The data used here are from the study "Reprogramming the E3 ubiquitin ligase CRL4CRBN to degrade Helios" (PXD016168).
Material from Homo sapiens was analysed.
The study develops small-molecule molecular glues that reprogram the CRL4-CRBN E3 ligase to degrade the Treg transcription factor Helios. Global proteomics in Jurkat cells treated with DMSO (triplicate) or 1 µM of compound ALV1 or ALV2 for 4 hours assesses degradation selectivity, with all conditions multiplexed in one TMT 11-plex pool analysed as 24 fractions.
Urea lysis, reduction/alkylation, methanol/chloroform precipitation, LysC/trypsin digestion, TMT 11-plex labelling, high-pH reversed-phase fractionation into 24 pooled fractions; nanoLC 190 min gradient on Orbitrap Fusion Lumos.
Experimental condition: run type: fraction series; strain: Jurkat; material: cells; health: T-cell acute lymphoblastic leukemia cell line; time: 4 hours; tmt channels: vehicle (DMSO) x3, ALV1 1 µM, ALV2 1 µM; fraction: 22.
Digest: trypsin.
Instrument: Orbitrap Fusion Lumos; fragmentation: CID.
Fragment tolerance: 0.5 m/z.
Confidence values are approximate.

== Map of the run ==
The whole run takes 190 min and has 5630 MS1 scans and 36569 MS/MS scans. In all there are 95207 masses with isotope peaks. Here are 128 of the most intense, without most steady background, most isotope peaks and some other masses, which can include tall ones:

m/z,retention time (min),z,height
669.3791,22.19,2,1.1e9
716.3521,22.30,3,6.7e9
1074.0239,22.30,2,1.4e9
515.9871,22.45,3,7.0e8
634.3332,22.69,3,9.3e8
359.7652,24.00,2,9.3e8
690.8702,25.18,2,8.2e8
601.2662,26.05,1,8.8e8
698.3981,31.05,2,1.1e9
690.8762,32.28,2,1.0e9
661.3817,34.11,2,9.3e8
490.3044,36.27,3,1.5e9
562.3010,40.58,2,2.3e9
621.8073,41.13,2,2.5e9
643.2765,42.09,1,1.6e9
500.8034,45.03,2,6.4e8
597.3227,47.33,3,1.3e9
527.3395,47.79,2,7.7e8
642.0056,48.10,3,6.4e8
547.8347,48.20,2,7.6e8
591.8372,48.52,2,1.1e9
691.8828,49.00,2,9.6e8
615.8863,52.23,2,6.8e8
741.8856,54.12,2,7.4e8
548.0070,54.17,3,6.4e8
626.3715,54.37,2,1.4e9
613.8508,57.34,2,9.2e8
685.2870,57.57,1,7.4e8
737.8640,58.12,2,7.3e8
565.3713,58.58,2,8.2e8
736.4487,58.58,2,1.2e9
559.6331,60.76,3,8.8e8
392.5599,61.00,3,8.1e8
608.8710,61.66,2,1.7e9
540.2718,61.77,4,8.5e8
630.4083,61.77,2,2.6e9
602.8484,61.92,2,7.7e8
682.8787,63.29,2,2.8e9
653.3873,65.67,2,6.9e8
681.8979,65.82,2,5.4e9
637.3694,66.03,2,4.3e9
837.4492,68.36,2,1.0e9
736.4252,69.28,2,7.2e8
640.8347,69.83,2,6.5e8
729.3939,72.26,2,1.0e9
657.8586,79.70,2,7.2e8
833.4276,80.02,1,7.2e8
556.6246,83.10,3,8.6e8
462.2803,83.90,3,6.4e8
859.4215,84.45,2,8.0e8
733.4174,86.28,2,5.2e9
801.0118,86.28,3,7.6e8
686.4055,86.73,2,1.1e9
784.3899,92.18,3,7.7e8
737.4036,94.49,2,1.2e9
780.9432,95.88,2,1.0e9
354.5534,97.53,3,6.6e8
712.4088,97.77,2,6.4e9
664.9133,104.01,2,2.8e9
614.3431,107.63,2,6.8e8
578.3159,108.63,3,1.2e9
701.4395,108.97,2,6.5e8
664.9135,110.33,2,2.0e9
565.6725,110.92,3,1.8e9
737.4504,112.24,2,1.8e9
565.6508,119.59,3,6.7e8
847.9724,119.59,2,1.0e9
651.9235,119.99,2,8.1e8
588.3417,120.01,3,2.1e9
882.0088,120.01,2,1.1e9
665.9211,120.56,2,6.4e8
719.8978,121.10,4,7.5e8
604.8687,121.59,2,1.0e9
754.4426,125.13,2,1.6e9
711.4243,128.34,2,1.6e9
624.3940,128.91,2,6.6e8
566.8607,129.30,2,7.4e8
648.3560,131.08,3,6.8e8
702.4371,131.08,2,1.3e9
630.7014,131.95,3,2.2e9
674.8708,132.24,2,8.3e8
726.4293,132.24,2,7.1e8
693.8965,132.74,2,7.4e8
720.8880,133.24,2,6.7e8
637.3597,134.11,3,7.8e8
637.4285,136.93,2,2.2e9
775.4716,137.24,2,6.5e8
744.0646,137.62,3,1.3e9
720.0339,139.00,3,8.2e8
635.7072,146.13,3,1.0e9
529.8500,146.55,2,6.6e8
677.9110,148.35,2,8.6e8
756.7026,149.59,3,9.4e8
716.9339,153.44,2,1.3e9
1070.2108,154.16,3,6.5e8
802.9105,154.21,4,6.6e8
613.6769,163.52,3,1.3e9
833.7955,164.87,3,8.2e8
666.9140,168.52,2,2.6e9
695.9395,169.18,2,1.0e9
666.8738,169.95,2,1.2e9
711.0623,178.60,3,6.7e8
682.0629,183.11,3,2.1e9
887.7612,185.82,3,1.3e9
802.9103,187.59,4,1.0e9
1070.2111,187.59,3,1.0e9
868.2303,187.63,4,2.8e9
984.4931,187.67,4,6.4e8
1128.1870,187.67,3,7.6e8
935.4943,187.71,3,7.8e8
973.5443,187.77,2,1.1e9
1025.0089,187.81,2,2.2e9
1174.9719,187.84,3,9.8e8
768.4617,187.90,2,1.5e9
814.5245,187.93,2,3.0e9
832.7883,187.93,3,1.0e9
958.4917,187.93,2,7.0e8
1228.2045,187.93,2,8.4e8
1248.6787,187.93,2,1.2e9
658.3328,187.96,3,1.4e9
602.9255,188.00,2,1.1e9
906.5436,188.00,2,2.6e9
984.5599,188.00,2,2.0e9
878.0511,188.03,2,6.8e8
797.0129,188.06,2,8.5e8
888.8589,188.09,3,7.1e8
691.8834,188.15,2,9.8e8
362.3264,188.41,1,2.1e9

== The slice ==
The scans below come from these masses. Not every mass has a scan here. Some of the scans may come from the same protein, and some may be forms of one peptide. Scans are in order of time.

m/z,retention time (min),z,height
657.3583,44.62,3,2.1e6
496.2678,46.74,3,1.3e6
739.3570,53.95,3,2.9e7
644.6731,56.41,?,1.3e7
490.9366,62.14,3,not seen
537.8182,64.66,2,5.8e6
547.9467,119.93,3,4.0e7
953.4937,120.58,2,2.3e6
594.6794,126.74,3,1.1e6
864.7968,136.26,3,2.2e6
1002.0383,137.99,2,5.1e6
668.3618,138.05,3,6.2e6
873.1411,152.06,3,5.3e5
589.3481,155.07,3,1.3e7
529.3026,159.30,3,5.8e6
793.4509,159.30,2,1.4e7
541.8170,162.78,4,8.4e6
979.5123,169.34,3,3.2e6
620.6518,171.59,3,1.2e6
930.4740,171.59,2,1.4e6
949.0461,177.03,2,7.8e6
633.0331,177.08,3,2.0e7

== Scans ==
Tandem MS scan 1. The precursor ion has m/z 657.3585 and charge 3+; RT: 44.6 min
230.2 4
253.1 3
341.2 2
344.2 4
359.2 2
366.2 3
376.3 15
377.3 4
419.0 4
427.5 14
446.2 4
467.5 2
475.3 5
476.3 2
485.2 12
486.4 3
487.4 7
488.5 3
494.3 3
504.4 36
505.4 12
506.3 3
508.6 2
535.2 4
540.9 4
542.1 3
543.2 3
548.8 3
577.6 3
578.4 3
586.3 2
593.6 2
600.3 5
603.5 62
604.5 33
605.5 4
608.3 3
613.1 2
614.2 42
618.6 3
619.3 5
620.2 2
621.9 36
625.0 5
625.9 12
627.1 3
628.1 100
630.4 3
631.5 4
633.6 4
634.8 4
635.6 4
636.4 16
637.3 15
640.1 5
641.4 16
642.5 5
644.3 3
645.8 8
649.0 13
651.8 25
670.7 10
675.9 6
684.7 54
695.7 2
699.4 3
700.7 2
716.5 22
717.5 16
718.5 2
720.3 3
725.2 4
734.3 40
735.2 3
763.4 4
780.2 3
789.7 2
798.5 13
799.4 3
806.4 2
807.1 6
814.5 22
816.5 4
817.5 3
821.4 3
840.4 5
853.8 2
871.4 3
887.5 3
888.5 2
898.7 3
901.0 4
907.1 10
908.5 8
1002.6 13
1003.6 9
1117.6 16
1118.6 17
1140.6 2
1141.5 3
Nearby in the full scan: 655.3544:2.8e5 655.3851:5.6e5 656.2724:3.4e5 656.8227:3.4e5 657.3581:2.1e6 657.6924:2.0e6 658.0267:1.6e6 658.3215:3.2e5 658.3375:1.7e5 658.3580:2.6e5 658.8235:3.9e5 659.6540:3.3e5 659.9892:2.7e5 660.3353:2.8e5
Possible sequences:
- [TMT6plex]-ESPSSVADDHLVQK[TMT6plex], probability 99%
From: Bridge-like lipid transfer protein family member 1 (BLTP1, Q2LD37)
Matched peaks: [(376.3, "y1"), (377.3, "y1 13C"), (427.5, "y5 2+"), (446.2, "b2"), (485.2, "y6 2+"), (487.4, "y2-NH3"), (488.5, "y2-NH3 13C"), (504.4, "y2"), (505.4, "y2 13C"), (603.5, "y3"), (628.1, "b10 2+"), (630.4, "b4"), (684.7, "b11 2+"), (716.5, "y4"), (734.3, "b12 2+"), (816.5, "b6"), (887.5, "b7"), (1002.6, "b8"), (1003.6, "b8 13C"), (1117.6, "b9")]

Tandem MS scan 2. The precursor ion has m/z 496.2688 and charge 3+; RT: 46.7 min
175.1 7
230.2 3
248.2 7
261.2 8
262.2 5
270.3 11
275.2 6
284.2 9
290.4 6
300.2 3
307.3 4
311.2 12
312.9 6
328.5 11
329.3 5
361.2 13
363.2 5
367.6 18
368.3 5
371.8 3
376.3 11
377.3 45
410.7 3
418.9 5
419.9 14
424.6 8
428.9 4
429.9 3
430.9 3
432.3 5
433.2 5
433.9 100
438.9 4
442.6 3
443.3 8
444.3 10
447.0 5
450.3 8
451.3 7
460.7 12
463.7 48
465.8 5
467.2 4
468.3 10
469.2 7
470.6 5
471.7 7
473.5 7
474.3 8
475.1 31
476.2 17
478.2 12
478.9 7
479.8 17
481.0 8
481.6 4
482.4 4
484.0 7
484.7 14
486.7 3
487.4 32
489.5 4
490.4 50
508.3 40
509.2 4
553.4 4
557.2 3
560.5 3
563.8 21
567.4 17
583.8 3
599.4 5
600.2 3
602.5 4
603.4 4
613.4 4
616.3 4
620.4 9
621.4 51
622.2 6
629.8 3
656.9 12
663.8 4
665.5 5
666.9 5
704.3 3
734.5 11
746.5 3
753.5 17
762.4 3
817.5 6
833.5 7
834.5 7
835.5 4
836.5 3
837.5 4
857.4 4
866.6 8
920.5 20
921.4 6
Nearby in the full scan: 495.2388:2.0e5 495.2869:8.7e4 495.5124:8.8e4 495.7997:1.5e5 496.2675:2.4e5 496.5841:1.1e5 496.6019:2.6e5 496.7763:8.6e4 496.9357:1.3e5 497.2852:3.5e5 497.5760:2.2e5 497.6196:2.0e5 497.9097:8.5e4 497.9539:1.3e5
Possible sequences:
- [TMT6plex]-HTVGELLM[Oxidation]ADR, probability 99%
From: Sodium-dependent multivitamin transporter (SLC5A6, Q9Y289)
Matched peaks: [(175.1, "y1"), (284.2, "b3 2+"), (311.2, "y5 2+"), (361.2, "y3"), (377.3, "b5 2+"), (433.9, "b6 2+"), (450.3, "b2-H2O"), (460.7, "y8 2+"), (468.3, "b2"), (508.3, "y4"), (509.2, "y4 13C"), (563.8, "b8 2+"), (567.4, "b3"), (621.4, "y5"), (622.2, "y5 13C"), (656.9, "b10 2+"), (734.5, "y6"), (753.5, "b5"), (866.6, "b6"), (920.5, "y8"), (921.4, "y8 13C")]

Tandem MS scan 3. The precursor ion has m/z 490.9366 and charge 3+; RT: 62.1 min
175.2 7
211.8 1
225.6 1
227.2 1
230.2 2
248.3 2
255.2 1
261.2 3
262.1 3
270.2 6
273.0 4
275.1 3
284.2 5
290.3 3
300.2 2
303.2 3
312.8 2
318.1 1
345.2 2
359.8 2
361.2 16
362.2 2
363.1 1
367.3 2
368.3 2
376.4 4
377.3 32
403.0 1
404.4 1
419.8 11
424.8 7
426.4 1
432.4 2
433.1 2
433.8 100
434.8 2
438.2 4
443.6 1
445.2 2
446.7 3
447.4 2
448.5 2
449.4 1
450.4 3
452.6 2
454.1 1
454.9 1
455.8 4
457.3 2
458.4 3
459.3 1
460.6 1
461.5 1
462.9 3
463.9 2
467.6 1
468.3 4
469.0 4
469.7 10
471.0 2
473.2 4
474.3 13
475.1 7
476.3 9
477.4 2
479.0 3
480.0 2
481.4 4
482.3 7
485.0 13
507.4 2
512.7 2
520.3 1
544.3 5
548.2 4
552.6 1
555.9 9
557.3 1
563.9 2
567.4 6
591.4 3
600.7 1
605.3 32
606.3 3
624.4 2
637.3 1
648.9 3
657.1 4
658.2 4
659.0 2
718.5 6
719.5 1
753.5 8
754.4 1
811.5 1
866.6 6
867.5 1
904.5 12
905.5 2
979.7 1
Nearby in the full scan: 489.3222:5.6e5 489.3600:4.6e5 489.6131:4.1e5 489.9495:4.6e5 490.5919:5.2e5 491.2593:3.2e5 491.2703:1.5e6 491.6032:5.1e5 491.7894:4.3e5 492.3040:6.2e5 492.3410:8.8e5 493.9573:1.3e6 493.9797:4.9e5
Compared with scan 2, the neutral mass is about 16.00 Da lighter. The peaks in common include that scan's b2, b3, b5, b5 2+, b6, b6 2+, y1 and y3. Shifted by that mass, divided by the ion's charge: that scan's b8 2+ to 555.9, b10 2+ to 648.9, y5 to 605.3, y5 2+ to 303.2, y6 to 718.5.
Possible sequences:
- [TMT6plex]-HTVGELLMADR, probability 99%
From: Sodium-dependent multivitamin transporter (SLC5A6, Q9Y289)
Matched peaks: [(175.2, "y1"), (290.3, "y2"), (303.2, "y5 2+"), (359.8, "y6 2+"), (361.2, "y3"), (362.2, "y3 13C"), (367.3, "b1"), (377.3, "b5 2+"), (433.8, "b6 2+"), (450.4, "b2-H2O"), (468.3, "b2"), (474.3, "y4-H2O"), (485.0, "p-H2O 3+"), (555.9, "b8 2+"), (567.4, "b3"), (591.4, "b9 2+"), (605.3, "y5"), (606.3, "y5 13C"), (648.9, "b10 2+"), (718.5, "y6"), (719.5, "y6 13C"), (753.5, "b5"), (754.4, "b5 13C"), (866.6, "b6"), (867.5, "b6 13C"), (904.5, "y8"), (905.5, "y8 13C")]

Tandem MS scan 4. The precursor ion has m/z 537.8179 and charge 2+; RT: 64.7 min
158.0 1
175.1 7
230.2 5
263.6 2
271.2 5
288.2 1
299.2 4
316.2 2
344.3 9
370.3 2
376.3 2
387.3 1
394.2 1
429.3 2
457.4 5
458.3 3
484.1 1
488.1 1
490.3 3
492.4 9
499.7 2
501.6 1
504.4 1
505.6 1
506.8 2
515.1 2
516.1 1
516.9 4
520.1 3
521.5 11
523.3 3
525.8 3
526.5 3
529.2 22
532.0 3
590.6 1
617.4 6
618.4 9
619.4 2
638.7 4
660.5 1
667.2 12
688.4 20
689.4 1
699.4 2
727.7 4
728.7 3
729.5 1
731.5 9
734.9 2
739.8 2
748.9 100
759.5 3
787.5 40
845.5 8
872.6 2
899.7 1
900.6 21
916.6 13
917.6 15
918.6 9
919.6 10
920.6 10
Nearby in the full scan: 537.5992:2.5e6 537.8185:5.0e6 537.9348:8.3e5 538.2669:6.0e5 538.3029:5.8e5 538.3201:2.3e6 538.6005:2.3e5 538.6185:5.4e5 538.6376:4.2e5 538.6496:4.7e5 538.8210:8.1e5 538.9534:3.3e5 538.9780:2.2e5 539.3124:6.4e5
Possible sequences:
- [TMT6plex]-NIC[Carbamidomethyl]AVLR, probability 99%
From: Unhealthy ribosome biogenesis protein 2 homolog (URB2, Q14146)
Matched peaks: [(175.1, "y1"), (271.2, "y2-NH3"), (344.3, "b1"), (429.3, "a2"), (457.4, "b2"), (529.2, "p-H2O 2+"), (617.4, "b3"), (618.4, "y5"), (619.4, "y5 13C"), (688.4, "b4"), (689.4, "b4 13C"), (731.5, "y6"), (759.5, "a5"), (787.5, "b5"), (900.6, "b6")]

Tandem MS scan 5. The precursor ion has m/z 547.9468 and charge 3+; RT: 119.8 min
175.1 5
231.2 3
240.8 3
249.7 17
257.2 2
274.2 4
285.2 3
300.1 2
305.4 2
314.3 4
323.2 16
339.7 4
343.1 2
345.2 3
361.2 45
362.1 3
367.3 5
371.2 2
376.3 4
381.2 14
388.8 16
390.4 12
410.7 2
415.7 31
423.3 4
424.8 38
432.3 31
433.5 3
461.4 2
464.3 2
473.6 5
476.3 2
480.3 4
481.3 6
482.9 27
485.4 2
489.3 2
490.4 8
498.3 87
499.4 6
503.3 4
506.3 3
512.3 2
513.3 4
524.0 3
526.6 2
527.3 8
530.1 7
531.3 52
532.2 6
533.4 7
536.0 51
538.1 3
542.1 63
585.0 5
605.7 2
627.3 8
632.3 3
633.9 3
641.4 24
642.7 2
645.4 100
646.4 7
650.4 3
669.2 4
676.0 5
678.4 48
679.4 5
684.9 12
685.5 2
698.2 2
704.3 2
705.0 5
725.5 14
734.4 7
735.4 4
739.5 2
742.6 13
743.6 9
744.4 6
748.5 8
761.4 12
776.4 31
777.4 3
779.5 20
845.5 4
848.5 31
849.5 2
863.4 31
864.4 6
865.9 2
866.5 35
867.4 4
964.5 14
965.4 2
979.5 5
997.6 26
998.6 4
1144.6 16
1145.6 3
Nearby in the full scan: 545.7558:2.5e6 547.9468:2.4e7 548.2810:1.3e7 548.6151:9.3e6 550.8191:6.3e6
Possible sequences:
- [TMT6plex]-DSVFTSMFHSVR, probability 99%
From: Unhealthy ribosome biogenesis protein 2 homolog (URB2, Q14146)
Matched peaks: [(175.1, "y1"), (249.7, "y4 2+"), (257.2, "y2-NH3"), (274.2, "y2"), (323.2, "y5 2+"), (345.2, "b1"), (361.2, "y3"), (362.1, "y3 13C"), (388.8, "y6 2+"), (390.4, "b5 2+"), (424.8, "b6-H2O 2+"), (432.3, "b2 or y7 2+"), (480.3, "y4-H2O"), (481.3, "y4-NH3"), (482.9, "y8 2+"), (498.3, "y4"), (503.3, "a3"), (531.3, "b3"), (532.2, "b3 13C"), (542.1, "p-H2O 3+"), (641.4, "b9 2+"), (645.4, "y5"), (646.4, "y5 13C"), (678.4, "b4"), (679.4, "b4 13C"), (684.9, "b10 2+"), (725.5, "b11-H2O 2+"), (734.4, "b11 2+"), (761.4, "b5-H2O"), (776.4, "y6"), (777.4, "y6 13C"), (779.5, "b5"), (845.5, "y7-H2O"), (848.5, "b6-H2O"), (849.5, "b6-H2O 13C"), (863.4, "y7"), (864.4, "y7 13C"), (866.5, "b6"), (867.4, "b6 13C"), (964.5, "y8"), (965.4, "y8 13C"), (979.5, "b7-H2O"), (997.6, "b7"), (998.6, "b7 13C"), (1144.6, "b8"), (1145.6, "b8 13C")]

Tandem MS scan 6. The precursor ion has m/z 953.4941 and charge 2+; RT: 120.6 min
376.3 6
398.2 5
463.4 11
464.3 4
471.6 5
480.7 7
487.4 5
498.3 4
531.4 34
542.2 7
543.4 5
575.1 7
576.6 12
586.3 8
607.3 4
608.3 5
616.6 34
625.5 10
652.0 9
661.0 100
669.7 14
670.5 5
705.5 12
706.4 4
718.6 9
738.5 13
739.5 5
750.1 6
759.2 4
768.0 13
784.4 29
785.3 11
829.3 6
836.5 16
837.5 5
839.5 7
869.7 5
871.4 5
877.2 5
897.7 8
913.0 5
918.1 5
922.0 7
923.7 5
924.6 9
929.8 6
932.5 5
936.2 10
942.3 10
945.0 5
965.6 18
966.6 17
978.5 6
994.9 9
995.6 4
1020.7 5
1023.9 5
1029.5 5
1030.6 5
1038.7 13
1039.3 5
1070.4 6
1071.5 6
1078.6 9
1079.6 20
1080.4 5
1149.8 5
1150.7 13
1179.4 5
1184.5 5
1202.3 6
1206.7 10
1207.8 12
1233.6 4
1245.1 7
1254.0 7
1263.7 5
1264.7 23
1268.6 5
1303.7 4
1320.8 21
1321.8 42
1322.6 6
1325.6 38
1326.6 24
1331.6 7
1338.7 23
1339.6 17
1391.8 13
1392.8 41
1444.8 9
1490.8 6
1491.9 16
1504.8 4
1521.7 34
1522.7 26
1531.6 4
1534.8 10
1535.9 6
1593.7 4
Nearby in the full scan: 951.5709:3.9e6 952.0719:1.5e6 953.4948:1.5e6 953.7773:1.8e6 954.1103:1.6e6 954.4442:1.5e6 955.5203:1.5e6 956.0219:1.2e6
Possible sequences: no reliable match

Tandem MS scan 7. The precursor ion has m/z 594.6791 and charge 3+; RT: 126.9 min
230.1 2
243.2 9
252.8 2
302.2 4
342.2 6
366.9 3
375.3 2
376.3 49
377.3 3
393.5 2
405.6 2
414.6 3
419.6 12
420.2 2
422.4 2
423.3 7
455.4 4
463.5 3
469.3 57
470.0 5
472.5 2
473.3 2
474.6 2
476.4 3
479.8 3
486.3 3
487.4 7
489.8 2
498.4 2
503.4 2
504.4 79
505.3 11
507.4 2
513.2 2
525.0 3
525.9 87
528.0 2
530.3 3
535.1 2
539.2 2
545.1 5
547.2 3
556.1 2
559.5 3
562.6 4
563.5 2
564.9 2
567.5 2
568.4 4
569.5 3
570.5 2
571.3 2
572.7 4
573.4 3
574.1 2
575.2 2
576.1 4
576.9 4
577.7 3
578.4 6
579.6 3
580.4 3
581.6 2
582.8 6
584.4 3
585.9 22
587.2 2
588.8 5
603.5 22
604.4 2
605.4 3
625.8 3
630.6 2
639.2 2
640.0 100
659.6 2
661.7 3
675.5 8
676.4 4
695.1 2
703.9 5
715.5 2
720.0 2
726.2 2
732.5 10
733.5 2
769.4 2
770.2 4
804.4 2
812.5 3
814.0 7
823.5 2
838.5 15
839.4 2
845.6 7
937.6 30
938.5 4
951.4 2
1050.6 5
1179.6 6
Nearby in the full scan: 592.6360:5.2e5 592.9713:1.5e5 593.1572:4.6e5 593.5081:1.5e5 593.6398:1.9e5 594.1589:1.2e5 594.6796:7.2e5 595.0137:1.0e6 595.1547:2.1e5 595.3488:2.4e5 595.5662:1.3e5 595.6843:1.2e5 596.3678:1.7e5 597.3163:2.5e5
Possible sequences:
- [TMT6plex]-M[Oxidation]VAQYVLEVQK[TMT6plex], probability 99%
From: Unhealthy ribosome biogenesis protein 2 homolog (URB2, Q14146)
Matched peaks: [(376.3, "y1"), (419.6, "b5 2+"), (423.3, "y5 2+"), (469.3, "b6 2+"), (476.4, "b2"), (487.4, "y2-NH3"), (504.4, "y2"), (505.3, "y2 13C"), (525.9, "b7 2+"), (603.5, "y3"), (604.4, "y3 13C"), (640.0, "b9 2+"), (675.5, "b4"), (676.4, "b4 13C"), (732.5, "y4"), (733.5, "y4 13C"), (838.5, "b5"), (839.4, "b5 13C"), (845.6, "y5"), (937.6, "b6"), (938.5, "b6 13C"), (1050.6, "b7"), (1179.6, "b8")]

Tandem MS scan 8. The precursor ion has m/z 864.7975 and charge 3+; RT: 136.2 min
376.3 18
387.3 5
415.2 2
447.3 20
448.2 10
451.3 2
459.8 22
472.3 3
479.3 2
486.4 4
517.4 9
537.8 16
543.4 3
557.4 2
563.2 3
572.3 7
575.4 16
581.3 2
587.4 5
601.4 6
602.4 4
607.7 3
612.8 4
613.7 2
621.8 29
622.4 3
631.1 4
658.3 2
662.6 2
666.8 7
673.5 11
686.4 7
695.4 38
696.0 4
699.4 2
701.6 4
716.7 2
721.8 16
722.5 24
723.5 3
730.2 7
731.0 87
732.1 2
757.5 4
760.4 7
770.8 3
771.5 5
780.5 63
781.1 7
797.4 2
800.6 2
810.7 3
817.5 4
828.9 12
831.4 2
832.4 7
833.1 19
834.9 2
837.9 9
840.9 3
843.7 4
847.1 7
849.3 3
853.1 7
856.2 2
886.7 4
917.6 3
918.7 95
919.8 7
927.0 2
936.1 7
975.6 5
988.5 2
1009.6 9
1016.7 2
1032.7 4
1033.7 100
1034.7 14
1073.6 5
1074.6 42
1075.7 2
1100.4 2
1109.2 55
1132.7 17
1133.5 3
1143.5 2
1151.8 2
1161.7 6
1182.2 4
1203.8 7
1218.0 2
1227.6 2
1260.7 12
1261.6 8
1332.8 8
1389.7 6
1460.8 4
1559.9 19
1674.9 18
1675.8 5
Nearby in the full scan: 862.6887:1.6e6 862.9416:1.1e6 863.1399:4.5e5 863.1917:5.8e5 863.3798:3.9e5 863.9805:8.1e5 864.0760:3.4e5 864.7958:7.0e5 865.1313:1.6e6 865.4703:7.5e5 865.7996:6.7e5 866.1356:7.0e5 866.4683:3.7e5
Possible sequences:
- [TMT6plex]-AM[Oxidation]PQSGTGVSVEAVDPVFQAK[TMT6plex], probability 99%
From: 26S proteasome non-ATPase regulatory subunit 14 (PSMD14, O00487)
Matched peaks: [(376.3, "y1"), (447.3, "y2"), (459.8, "y6 2+ or b7 2+"), (517.4, "a3 or y7 2+"), (537.8, "b9 2+"), (557.4, "y3-H2O"), (575.4, "y3"), (581.3, "b10 2+"), (621.8, "b11-H2O 2+"), (673.5, "b4"), (695.4, "b12 2+"), (721.8, "b13-H2O 2+"), (722.5, "y4"), (723.5, "y4 13C"), (731.0, "b13 2+"), (760.4, "b5"), (780.5, "b14 2+"), (817.5, "b6"), (828.9, "b15-H2O 2+ or y14-H2O 2+"), (837.9, "b15 2+ or y14 2+"), (918.7, "y6"), (919.8, "y6 13C"), (936.1, "b17 2+"), (975.6, "b8"), (1009.6, "b18 2+"), (1033.7, "y7"), (1034.7, "y7 13C"), (1074.6, "b9"), (1075.7, "b9 13C"), (1109.2, "b20 2+"), (1132.7, "y8"), (1133.5, "y8 13C"), (1161.7, "b10"), (1203.8, "y9"), (1260.7, "b11"), (1261.6, "b11 13C"), (1332.8, "y10"), (1389.7, "b12"), (1460.8, "b13"), (1559.9, "b14"), (1674.9, "b15"), (1675.8, "b15 13C")]

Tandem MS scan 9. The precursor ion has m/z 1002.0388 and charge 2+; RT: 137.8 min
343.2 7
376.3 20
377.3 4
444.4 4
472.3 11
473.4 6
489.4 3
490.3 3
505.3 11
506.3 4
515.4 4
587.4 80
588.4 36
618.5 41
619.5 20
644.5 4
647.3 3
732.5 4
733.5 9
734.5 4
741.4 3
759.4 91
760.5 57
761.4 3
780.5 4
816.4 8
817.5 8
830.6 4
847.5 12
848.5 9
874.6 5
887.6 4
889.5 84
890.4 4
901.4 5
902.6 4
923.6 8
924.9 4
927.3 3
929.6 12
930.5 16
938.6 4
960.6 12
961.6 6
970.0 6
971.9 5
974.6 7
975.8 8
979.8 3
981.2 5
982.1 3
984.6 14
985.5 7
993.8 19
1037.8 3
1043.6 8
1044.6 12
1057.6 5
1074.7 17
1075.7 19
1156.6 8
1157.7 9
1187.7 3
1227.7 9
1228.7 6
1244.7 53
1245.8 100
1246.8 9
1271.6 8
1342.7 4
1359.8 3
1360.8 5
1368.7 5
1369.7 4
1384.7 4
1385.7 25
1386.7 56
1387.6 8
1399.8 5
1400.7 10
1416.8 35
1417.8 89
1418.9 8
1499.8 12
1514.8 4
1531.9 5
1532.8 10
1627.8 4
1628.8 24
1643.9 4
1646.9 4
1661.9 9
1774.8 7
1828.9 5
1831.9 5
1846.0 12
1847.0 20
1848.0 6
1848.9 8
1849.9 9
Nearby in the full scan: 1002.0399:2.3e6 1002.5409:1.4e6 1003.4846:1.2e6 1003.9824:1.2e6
Possible sequences:
- [TMT6plex]-LEDGDGINLNDIEK[TMT6plex], probability 99%
From: CBP80/20-dependent translation initiation factor (CTIF, O43310)
Matched peaks: [(343.2, "b1"), (376.3, "y1"), (377.3, "y1 13C"), (444.4, "a2"), (472.3, "b2"), (505.3, "y2"), (506.3, "y2 13C"), (587.4, "b3"), (588.4, "b3 13C"), (618.5, "y3"), (619.5, "y3 13C"), (644.5, "b4"), (733.5, "y4"), (734.5, "y4 13C"), (741.4, "b5-H2O"), (759.4, "b5"), (760.5, "b5 13C"), (816.4, "b6"), (847.5, "y5"), (929.6, "b7"), (960.6, "y6"), (961.6, "y6 13C"), (1043.6, "b8"), (1057.6, "y7-NH3"), (1074.7, "y7"), (1156.6, "b9"), (1187.7, "y8"), (1227.7, "y9-NH3"), (1228.7, "y9-NH3 13C"), (1244.7, "y9"), (1342.7, "y10-NH3"), (1359.8, "y10"), (1368.7, "b11-NH3"), (1369.7, "b11-NH3 13C"), (1385.7, "b11"), (1399.8, "y11-NH3"), (1416.8, "y11"), (1514.8, "y12-NH3"), (1531.9, "y12"), (1627.8, "b13"), (1643.9, "y13-NH3")]

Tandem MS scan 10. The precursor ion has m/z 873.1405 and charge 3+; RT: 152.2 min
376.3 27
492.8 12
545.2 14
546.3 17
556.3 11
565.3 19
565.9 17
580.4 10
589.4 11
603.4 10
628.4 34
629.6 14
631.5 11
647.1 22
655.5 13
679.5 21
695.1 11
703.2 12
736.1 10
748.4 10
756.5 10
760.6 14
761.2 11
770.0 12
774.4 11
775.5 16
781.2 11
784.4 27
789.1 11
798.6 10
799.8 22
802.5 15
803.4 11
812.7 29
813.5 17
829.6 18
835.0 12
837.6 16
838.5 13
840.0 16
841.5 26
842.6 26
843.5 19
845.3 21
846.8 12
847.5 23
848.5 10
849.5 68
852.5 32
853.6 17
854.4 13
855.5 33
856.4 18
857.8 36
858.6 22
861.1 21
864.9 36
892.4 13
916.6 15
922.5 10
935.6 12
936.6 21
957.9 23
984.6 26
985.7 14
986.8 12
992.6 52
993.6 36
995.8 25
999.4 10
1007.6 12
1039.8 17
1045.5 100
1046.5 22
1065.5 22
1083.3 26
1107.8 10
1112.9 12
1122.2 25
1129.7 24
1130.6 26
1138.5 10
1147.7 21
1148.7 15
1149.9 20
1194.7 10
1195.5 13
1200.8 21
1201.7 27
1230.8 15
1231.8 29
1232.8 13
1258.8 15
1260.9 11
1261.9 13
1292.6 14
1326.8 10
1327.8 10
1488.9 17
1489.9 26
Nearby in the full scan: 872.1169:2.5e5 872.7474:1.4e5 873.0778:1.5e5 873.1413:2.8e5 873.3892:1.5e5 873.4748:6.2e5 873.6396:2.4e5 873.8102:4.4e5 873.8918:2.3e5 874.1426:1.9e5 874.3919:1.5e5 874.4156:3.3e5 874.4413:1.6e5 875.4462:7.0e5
Possible sequences:
- [TMT6plex]-LAVDGADIYIVEHGC[Carbamidomethyl]ATNIK[TMT6plex], probability 99%
From: Bridge-like lipid transfer protein family member 1 (BLTP1, Q2LD37)
Matched peaks: [(376.3, "y1"), (603.4, "y3"), (628.4, "b4"), (629.6, "b4 13C"), (679.5, "y10 2+"), (736.1, "y11 2+ or b12-H2O 2+"), (756.5, "b6"), (775.5, "y5"), (935.6, "y6"), (984.6, "b8"), (985.7, "b8 13C"), (992.6, "y7"), (993.6, "y7 13C"), (995.8, "y16 2+"), (1129.7, "y8"), (1147.7, "b9"), (1148.7, "b9 13C"), (1258.8, "y9"), (1488.9, "b12")]

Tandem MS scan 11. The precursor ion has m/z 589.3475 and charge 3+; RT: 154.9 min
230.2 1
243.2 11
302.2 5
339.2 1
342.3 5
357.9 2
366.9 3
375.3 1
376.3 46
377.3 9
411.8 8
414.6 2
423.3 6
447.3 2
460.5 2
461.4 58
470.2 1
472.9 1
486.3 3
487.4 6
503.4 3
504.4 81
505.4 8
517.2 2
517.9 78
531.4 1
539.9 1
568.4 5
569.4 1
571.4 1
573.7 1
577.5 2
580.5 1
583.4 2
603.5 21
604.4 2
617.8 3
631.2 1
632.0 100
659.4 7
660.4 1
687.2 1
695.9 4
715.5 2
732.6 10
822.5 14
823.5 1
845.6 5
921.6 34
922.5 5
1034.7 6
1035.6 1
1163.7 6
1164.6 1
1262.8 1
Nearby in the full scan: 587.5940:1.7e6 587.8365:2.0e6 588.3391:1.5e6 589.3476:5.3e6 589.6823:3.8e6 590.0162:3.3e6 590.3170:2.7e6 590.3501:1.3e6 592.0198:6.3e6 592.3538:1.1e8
Compared with scan 7, the neutral mass is about 15.99 Da lighter. Recurring here: scan 7's y1, y2, y3, y4, y5 and y5 2+. Moved by the same mass, divided by the ion's charge: that scan's b4 to 659.4, b5 to 822.5, b5 2+ to 411.8, b6 to 921.6, b6 2+ to 461.4.
Possible sequences:
- [TMT6plex]-MVAQYVLEVQK[TMT6plex], probability 99%
From: Unhealthy ribosome biogenesis protein 2 homolog (URB2, Q14146)
Matched peaks: [(302.2, "y3 2+"), (366.9, "y4 2+"), (376.3, "y1"), (377.3, "y1 13C"), (411.8, "b5 2+"), (423.3, "y5 2+"), (461.4, "b6 2+"), (486.3, "y2-H2O"), (487.4, "y2-NH3"), (503.4, "a3"), (504.4, "y2"), (505.4, "y2 13C"), (517.9, "b7 2+"), (603.5, "y3"), (604.4, "y3 13C"), (632.0, "b9 2+"), (659.4, "b4"), (660.4, "b4 13C"), (695.9, "b10 2+"), (732.6, "y4"), (822.5, "b5"), (823.5, "b5 13C"), (845.6, "y5"), (921.6, "b6"), (922.5, "b6 13C"), (1034.7, "b7"), (1035.6, "b7 13C"), (1163.7, "b8"), (1164.6, "b8 13C"), (1262.8, "b9")]

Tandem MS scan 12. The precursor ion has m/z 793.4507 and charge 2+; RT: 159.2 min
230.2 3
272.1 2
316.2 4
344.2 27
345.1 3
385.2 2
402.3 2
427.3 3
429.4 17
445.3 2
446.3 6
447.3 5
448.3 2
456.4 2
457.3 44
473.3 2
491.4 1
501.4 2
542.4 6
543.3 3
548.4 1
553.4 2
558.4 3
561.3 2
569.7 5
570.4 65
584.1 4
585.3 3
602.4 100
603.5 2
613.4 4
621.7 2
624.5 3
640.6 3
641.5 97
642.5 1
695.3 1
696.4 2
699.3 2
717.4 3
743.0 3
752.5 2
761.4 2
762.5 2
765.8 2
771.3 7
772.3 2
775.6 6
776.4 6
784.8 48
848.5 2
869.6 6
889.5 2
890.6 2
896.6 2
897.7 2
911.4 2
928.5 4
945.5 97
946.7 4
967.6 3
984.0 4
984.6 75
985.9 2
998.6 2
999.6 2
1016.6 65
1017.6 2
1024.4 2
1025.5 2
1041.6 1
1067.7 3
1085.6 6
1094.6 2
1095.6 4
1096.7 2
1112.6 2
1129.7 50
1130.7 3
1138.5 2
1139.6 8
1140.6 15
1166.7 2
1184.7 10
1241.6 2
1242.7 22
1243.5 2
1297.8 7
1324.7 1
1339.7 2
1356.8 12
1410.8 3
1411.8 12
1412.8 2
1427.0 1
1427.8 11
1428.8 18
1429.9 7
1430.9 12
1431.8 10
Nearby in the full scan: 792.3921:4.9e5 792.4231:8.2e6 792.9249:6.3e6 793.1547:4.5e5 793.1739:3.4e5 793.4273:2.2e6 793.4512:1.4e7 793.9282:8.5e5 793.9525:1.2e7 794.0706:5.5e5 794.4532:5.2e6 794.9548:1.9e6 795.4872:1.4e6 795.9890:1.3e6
Possible sequences:
- [TMT6plex]-NLLAPMDTVLNR, probability 99%
From: Unhealthy ribosome biogenesis protein 2 homolog (URB2, Q14146)
Matched peaks: [(316.2, "a1"), (344.2, "b1"), (385.2, "y3-NH3"), (402.3, "y3"), (429.4, "a2"), (457.3, "b2"), (501.4, "y4"), (542.4, "a3"), (570.4, "b3"), (602.4, "y5"), (603.5, "y5 13C"), (613.4, "a4"), (624.5, "b4-NH3"), (641.5, "b4"), (642.5, "b4 13C"), (717.4, "y6"), (784.8, "p-H2O 2+"), (848.5, "y7"), (869.6, "b6"), (928.5, "y8-NH3"), (945.5, "y8"), (946.7, "y8 13C"), (967.6, "b7-NH3"), (984.6, "b7"), (998.6, "y9-H2O"), (1016.6, "y9"), (1017.6, "y9 13C"), (1067.7, "b8-H2O"), (1085.6, "b8"), (1129.7, "y10"), (1130.7, "y10 13C"), (1184.7, "b9"), (1242.7, "y11"), (1297.8, "b10"), (1411.8, "b11"), (1412.8, "b11 13C")]

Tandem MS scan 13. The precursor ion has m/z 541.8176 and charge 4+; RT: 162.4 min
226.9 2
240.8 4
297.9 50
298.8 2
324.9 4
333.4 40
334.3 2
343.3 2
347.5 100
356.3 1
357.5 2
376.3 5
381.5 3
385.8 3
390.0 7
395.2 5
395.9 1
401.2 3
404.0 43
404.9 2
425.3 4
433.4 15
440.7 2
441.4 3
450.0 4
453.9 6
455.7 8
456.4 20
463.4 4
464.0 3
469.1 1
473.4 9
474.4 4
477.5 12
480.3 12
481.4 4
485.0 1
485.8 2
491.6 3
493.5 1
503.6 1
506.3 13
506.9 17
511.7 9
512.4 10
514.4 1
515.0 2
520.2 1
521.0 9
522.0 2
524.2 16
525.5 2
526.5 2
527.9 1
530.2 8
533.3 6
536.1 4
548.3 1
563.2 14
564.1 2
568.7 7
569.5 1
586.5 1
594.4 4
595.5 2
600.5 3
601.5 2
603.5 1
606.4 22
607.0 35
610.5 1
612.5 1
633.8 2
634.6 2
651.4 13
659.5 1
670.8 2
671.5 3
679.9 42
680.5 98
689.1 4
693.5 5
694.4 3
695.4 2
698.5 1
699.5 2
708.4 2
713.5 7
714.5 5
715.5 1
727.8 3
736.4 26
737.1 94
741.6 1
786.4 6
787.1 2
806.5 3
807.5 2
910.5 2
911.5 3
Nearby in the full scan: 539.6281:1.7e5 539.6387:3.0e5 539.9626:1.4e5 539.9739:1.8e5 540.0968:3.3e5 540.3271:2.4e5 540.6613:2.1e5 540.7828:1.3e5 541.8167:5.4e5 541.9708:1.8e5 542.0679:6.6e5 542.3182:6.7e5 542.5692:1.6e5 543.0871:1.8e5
Possible sequences:
- [TMT6plex]-LHNVLFSILQC[Carbamidomethyl]HPK[TMT6plex], probability 99%
From: Unhealthy ribosome biogenesis protein 2 homolog (URB2, Q14146)
Matched peaks: [(297.9, "b3 2+"), (343.3, "b1"), (347.5, "b4 2+"), (376.3, "y1"), (404.0, "b5 2+"), (456.4, "y2-NH3"), (473.4, "y2"), (474.4, "y2 13C"), (477.5, "b6 2+"), (480.3, "b2"), (481.4, "b2 13C"), (506.3, "y6 2+"), (511.7, "b7-H2O 2+"), (521.0, "b7 2+"), (563.2, "y7 2+"), (594.4, "b3"), (595.5, "b3 13C"), (606.4, "y8 2+"), (679.9, "y9 2+"), (693.5, "b4"), (736.4, "y10 2+"), (806.5, "b5"), (911.5, "y13 2+")]

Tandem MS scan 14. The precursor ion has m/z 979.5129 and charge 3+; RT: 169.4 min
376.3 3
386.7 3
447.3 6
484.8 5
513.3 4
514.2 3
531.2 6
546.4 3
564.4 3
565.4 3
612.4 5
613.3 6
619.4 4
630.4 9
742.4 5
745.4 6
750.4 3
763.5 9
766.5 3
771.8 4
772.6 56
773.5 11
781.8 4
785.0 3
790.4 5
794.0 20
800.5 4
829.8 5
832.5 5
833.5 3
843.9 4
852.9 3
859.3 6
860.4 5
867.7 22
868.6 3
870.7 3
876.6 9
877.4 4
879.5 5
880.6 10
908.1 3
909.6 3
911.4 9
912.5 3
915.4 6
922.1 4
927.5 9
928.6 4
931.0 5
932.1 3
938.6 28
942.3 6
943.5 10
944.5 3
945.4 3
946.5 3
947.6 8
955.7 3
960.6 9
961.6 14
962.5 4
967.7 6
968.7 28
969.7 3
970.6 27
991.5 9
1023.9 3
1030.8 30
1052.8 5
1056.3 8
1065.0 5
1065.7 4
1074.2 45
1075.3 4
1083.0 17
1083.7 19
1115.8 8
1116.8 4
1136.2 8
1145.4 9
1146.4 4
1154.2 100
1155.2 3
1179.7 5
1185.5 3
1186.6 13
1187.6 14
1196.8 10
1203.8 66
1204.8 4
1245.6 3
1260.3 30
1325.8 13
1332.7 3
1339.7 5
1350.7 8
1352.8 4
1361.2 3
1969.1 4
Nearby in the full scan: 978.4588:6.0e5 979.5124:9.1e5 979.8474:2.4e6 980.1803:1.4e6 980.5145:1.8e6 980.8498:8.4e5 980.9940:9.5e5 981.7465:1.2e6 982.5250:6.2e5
Possible sequences:
- NTAMLVC[Carbamidomethyl]STPQFPHGVIDPVPEVAK[TMT6plex], probability 99%
From: Sphingosine-1-phosphate lyase 1 (SGPL1, O95470)
Matched peaks: [(376.3, "y1"), (447.3, "y2"), (513.3, "b5-H2O"), (531.2, "b5"), (546.4, "y3"), (612.4, "b6-H2O"), (613.3, "b6-NH3"), (630.4, "b6"), (745.4, "y12 2+"), (772.6, "y5"), (773.5, "y5 13C"), (790.4, "b7"), (794.0, "y13 2+"), (867.7, "y14 2+"), (927.5, "b17 2+"), (960.6, "b9-H2O"), (968.7, "y7"), (969.7, "y7 13C"), (1030.8, "y17 2+"), (1074.2, "y18 2+"), (1083.0, "b20 2+"), (1083.7, "y8"), (1154.2, "y19 2+"), (1179.7, "y9-NH3"), (1185.5, "b11-H2O"), (1186.6, "b11-NH3"), (1196.8, "y9"), (1203.8, "y20 2+"), (1245.6, "b23 2+"), (1260.3, "y21 2+"), (1325.8, "y22 2+"), (1332.7, "b12-H2O"), (1350.7, "b12"), (1361.2, "y23 2+"), (1969.1, "b18")]

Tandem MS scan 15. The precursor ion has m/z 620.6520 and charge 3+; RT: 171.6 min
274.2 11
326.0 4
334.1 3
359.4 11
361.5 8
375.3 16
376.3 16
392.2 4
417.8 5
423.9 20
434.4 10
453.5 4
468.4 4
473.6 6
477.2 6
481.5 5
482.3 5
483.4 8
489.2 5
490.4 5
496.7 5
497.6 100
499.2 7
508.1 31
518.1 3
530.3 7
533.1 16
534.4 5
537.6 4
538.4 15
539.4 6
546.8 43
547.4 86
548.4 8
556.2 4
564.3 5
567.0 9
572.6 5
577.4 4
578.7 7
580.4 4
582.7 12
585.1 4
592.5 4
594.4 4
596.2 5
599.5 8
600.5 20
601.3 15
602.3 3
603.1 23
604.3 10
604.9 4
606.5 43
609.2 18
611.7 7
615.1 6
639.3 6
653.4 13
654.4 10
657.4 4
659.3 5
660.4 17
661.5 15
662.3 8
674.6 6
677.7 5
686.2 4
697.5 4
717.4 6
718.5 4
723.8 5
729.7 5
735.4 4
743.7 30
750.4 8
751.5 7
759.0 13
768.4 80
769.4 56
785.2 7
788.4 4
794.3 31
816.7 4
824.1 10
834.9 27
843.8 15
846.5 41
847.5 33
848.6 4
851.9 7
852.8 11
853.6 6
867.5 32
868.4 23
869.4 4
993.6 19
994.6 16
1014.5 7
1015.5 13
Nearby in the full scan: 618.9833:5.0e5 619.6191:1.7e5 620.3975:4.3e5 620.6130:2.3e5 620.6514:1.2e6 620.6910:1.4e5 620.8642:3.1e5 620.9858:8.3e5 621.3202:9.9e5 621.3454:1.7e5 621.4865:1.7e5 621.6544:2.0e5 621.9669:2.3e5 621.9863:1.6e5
Possible sequences:
- [TMT6plex]-GLM[Oxidation]LGEFVDDYTVR, probability 99%
From: 26S proteasome non-ATPase regulatory subunit 14 (PSMD14, O00487)
Matched peaks: [(274.2, "y2"), (375.3, "y3"), (434.4, "y7 2+"), (497.6, "b7 2+"), (508.1, "y8 2+"), (538.4, "y4"), (539.4, "y4 13C"), (546.8, "b8 2+"), (547.4, "b3"), (548.4, "b3 13C"), (653.4, "y5"), (657.4, "y11 2+"), (660.4, "b4"), (717.4, "b5"), (743.7, "b11 2+"), (750.4, "y6-H2O"), (768.4, "y6"), (794.3, "b12 2+"), (846.5, "b6"), (867.5, "y7"), (993.6, "b7"), (1014.5, "y8")]

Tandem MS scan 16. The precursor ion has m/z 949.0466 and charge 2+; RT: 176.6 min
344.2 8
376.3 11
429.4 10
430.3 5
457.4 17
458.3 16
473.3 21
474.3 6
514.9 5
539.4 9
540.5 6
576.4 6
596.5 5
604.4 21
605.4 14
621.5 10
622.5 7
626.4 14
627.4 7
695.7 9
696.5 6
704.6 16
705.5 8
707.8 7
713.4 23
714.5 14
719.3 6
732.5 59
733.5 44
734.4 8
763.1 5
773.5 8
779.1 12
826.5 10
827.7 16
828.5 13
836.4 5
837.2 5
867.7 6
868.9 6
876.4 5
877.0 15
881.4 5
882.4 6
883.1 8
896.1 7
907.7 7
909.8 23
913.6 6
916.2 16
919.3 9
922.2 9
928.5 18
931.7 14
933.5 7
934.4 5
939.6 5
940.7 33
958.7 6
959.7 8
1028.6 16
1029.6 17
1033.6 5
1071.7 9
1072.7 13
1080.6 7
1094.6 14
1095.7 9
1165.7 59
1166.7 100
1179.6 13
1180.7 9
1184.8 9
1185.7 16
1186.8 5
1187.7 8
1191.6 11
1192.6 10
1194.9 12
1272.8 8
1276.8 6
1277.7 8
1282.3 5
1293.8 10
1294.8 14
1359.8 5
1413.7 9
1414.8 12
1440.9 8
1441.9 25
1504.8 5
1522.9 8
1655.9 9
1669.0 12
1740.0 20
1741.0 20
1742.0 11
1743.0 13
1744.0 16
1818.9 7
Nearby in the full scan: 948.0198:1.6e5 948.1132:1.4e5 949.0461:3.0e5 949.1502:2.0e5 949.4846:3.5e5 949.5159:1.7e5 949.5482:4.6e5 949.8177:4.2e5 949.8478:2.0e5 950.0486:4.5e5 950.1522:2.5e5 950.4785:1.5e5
Possible sequences:
- [TMT6plex]-GGIFQPELLSSYK[TMT6plex], probability 99%
From: Unhealthy ribosome biogenesis protein 2 homolog (URB2, Q14146)
Matched peaks: [(344.2, "b2"), (376.3, "y1"), (429.4, "a3"), (457.4, "b3"), (539.4, "y2"), (576.4, "a4"), (604.4, "b4"), (626.4, "y3"), (627.4, "y3 13C"), (696.5, "y4-NH3"), (704.6, "a5"), (713.4, "y4"), (732.5, "b5"), (826.5, "y5"), (939.6, "y6"), (958.7, "b7"), (1071.7, "b8"), (1165.7, "y8"), (1166.7, "b9-H2O"), (1184.8, "b9"), (1276.8, "y9-NH3"), (1293.8, "y9"), (1440.9, "y10"), (1504.8, "b12-NH3")]

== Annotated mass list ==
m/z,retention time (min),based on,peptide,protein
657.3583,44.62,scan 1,[TMT6plex]-ESPSSVADDHLVQK[TMT6plex],BLTP1
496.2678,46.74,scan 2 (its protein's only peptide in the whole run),[TMT6plex]-HTVGELLM[Oxidation]ADR,SLC5A6 (rests on one peptide)
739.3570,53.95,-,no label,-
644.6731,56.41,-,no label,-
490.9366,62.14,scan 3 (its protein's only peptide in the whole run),[TMT6plex]-HTVGELLMADR,SLC5A6 (rests on one peptide)
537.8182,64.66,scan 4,[TMT6plex]-NIC[Carbamidomethyl]AVLR,URB2
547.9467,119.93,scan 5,[TMT6plex]-DSVFTSMFHSVR,URB2
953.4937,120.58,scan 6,no label,-
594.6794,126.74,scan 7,[TMT6plex]-M[Oxidation]VAQYVLEVQK[TMT6plex],URB2
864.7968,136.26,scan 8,[TMT6plex]-AM[Oxidation]PQSGTGVSVEAVDPVFQAK[TMT6plex],PSMD14
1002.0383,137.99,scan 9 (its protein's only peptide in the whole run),[TMT6plex]-LEDGDGINLNDIEK[TMT6plex],CTIF (rests on one peptide)
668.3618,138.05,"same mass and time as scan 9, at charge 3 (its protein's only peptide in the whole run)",[TMT6plex]-LEDGDGINLNDIEK[TMT6plex],CTIF (rests on one peptide)
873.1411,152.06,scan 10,[TMT6plex]-LAVDGADIYIVEHGC[Carbamidomethyl]ATNIK[TMT6plex],BLTP1
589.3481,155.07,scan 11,[TMT6plex]-MVAQYVLEVQK[TMT6plex],URB2
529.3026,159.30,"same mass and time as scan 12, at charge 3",[TMT6plex]-NLLAPMDTVLNR,URB2
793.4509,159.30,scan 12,[TMT6plex]-NLLAPMDTVLNR,URB2
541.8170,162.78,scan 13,[TMT6plex]-LHNVLFSILQC[Carbamidomethyl]HPK[TMT6plex],URB2
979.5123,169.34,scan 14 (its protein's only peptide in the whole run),NTAMLVC[Carbamidomethyl]STPQFPHGVIDPVPEVAK[TMT6plex],SGPL1 (rests on one peptide)
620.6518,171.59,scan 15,[TMT6plex]-GLM[Oxidation]LGEFVDDYTVR,PSMD14
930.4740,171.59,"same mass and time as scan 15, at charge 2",[TMT6plex]-GLM[Oxidation]LGEFVDDYTVR,PSMD14
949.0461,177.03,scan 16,[TMT6plex]-GGIFQPELLSSYK[TMT6plex],URB2
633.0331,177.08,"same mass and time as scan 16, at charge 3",[TMT6plex]-GGIFQPELLSSYK[TMT6plex],URB2

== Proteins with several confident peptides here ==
- Scans 1 and 10: 2 peptides of Bridge-like lipid transfer protein family member 1 (BLTP1, Q2LD37). These scans cover residues 995-1014 and 1251-1264 of its 5005 residues.
- Scans 4, 5, 7, 11, 12, 13 and 16: 6 peptides of Unhealthy ribosome biogenesis protein 2 homolog (URB2, Q14146). These scans cover residues 118-124, 243-255, 273-284, 1196-1207, 1370-1383 and 1449-1459 of its 1524 residues.
- Scans 8 and 15: 2 peptides of 26S proteasome non-ATPase regulatory subunit 14 (PSMD14, O00487). These scans cover residues 55-68 and 74-94 of its 310 residues.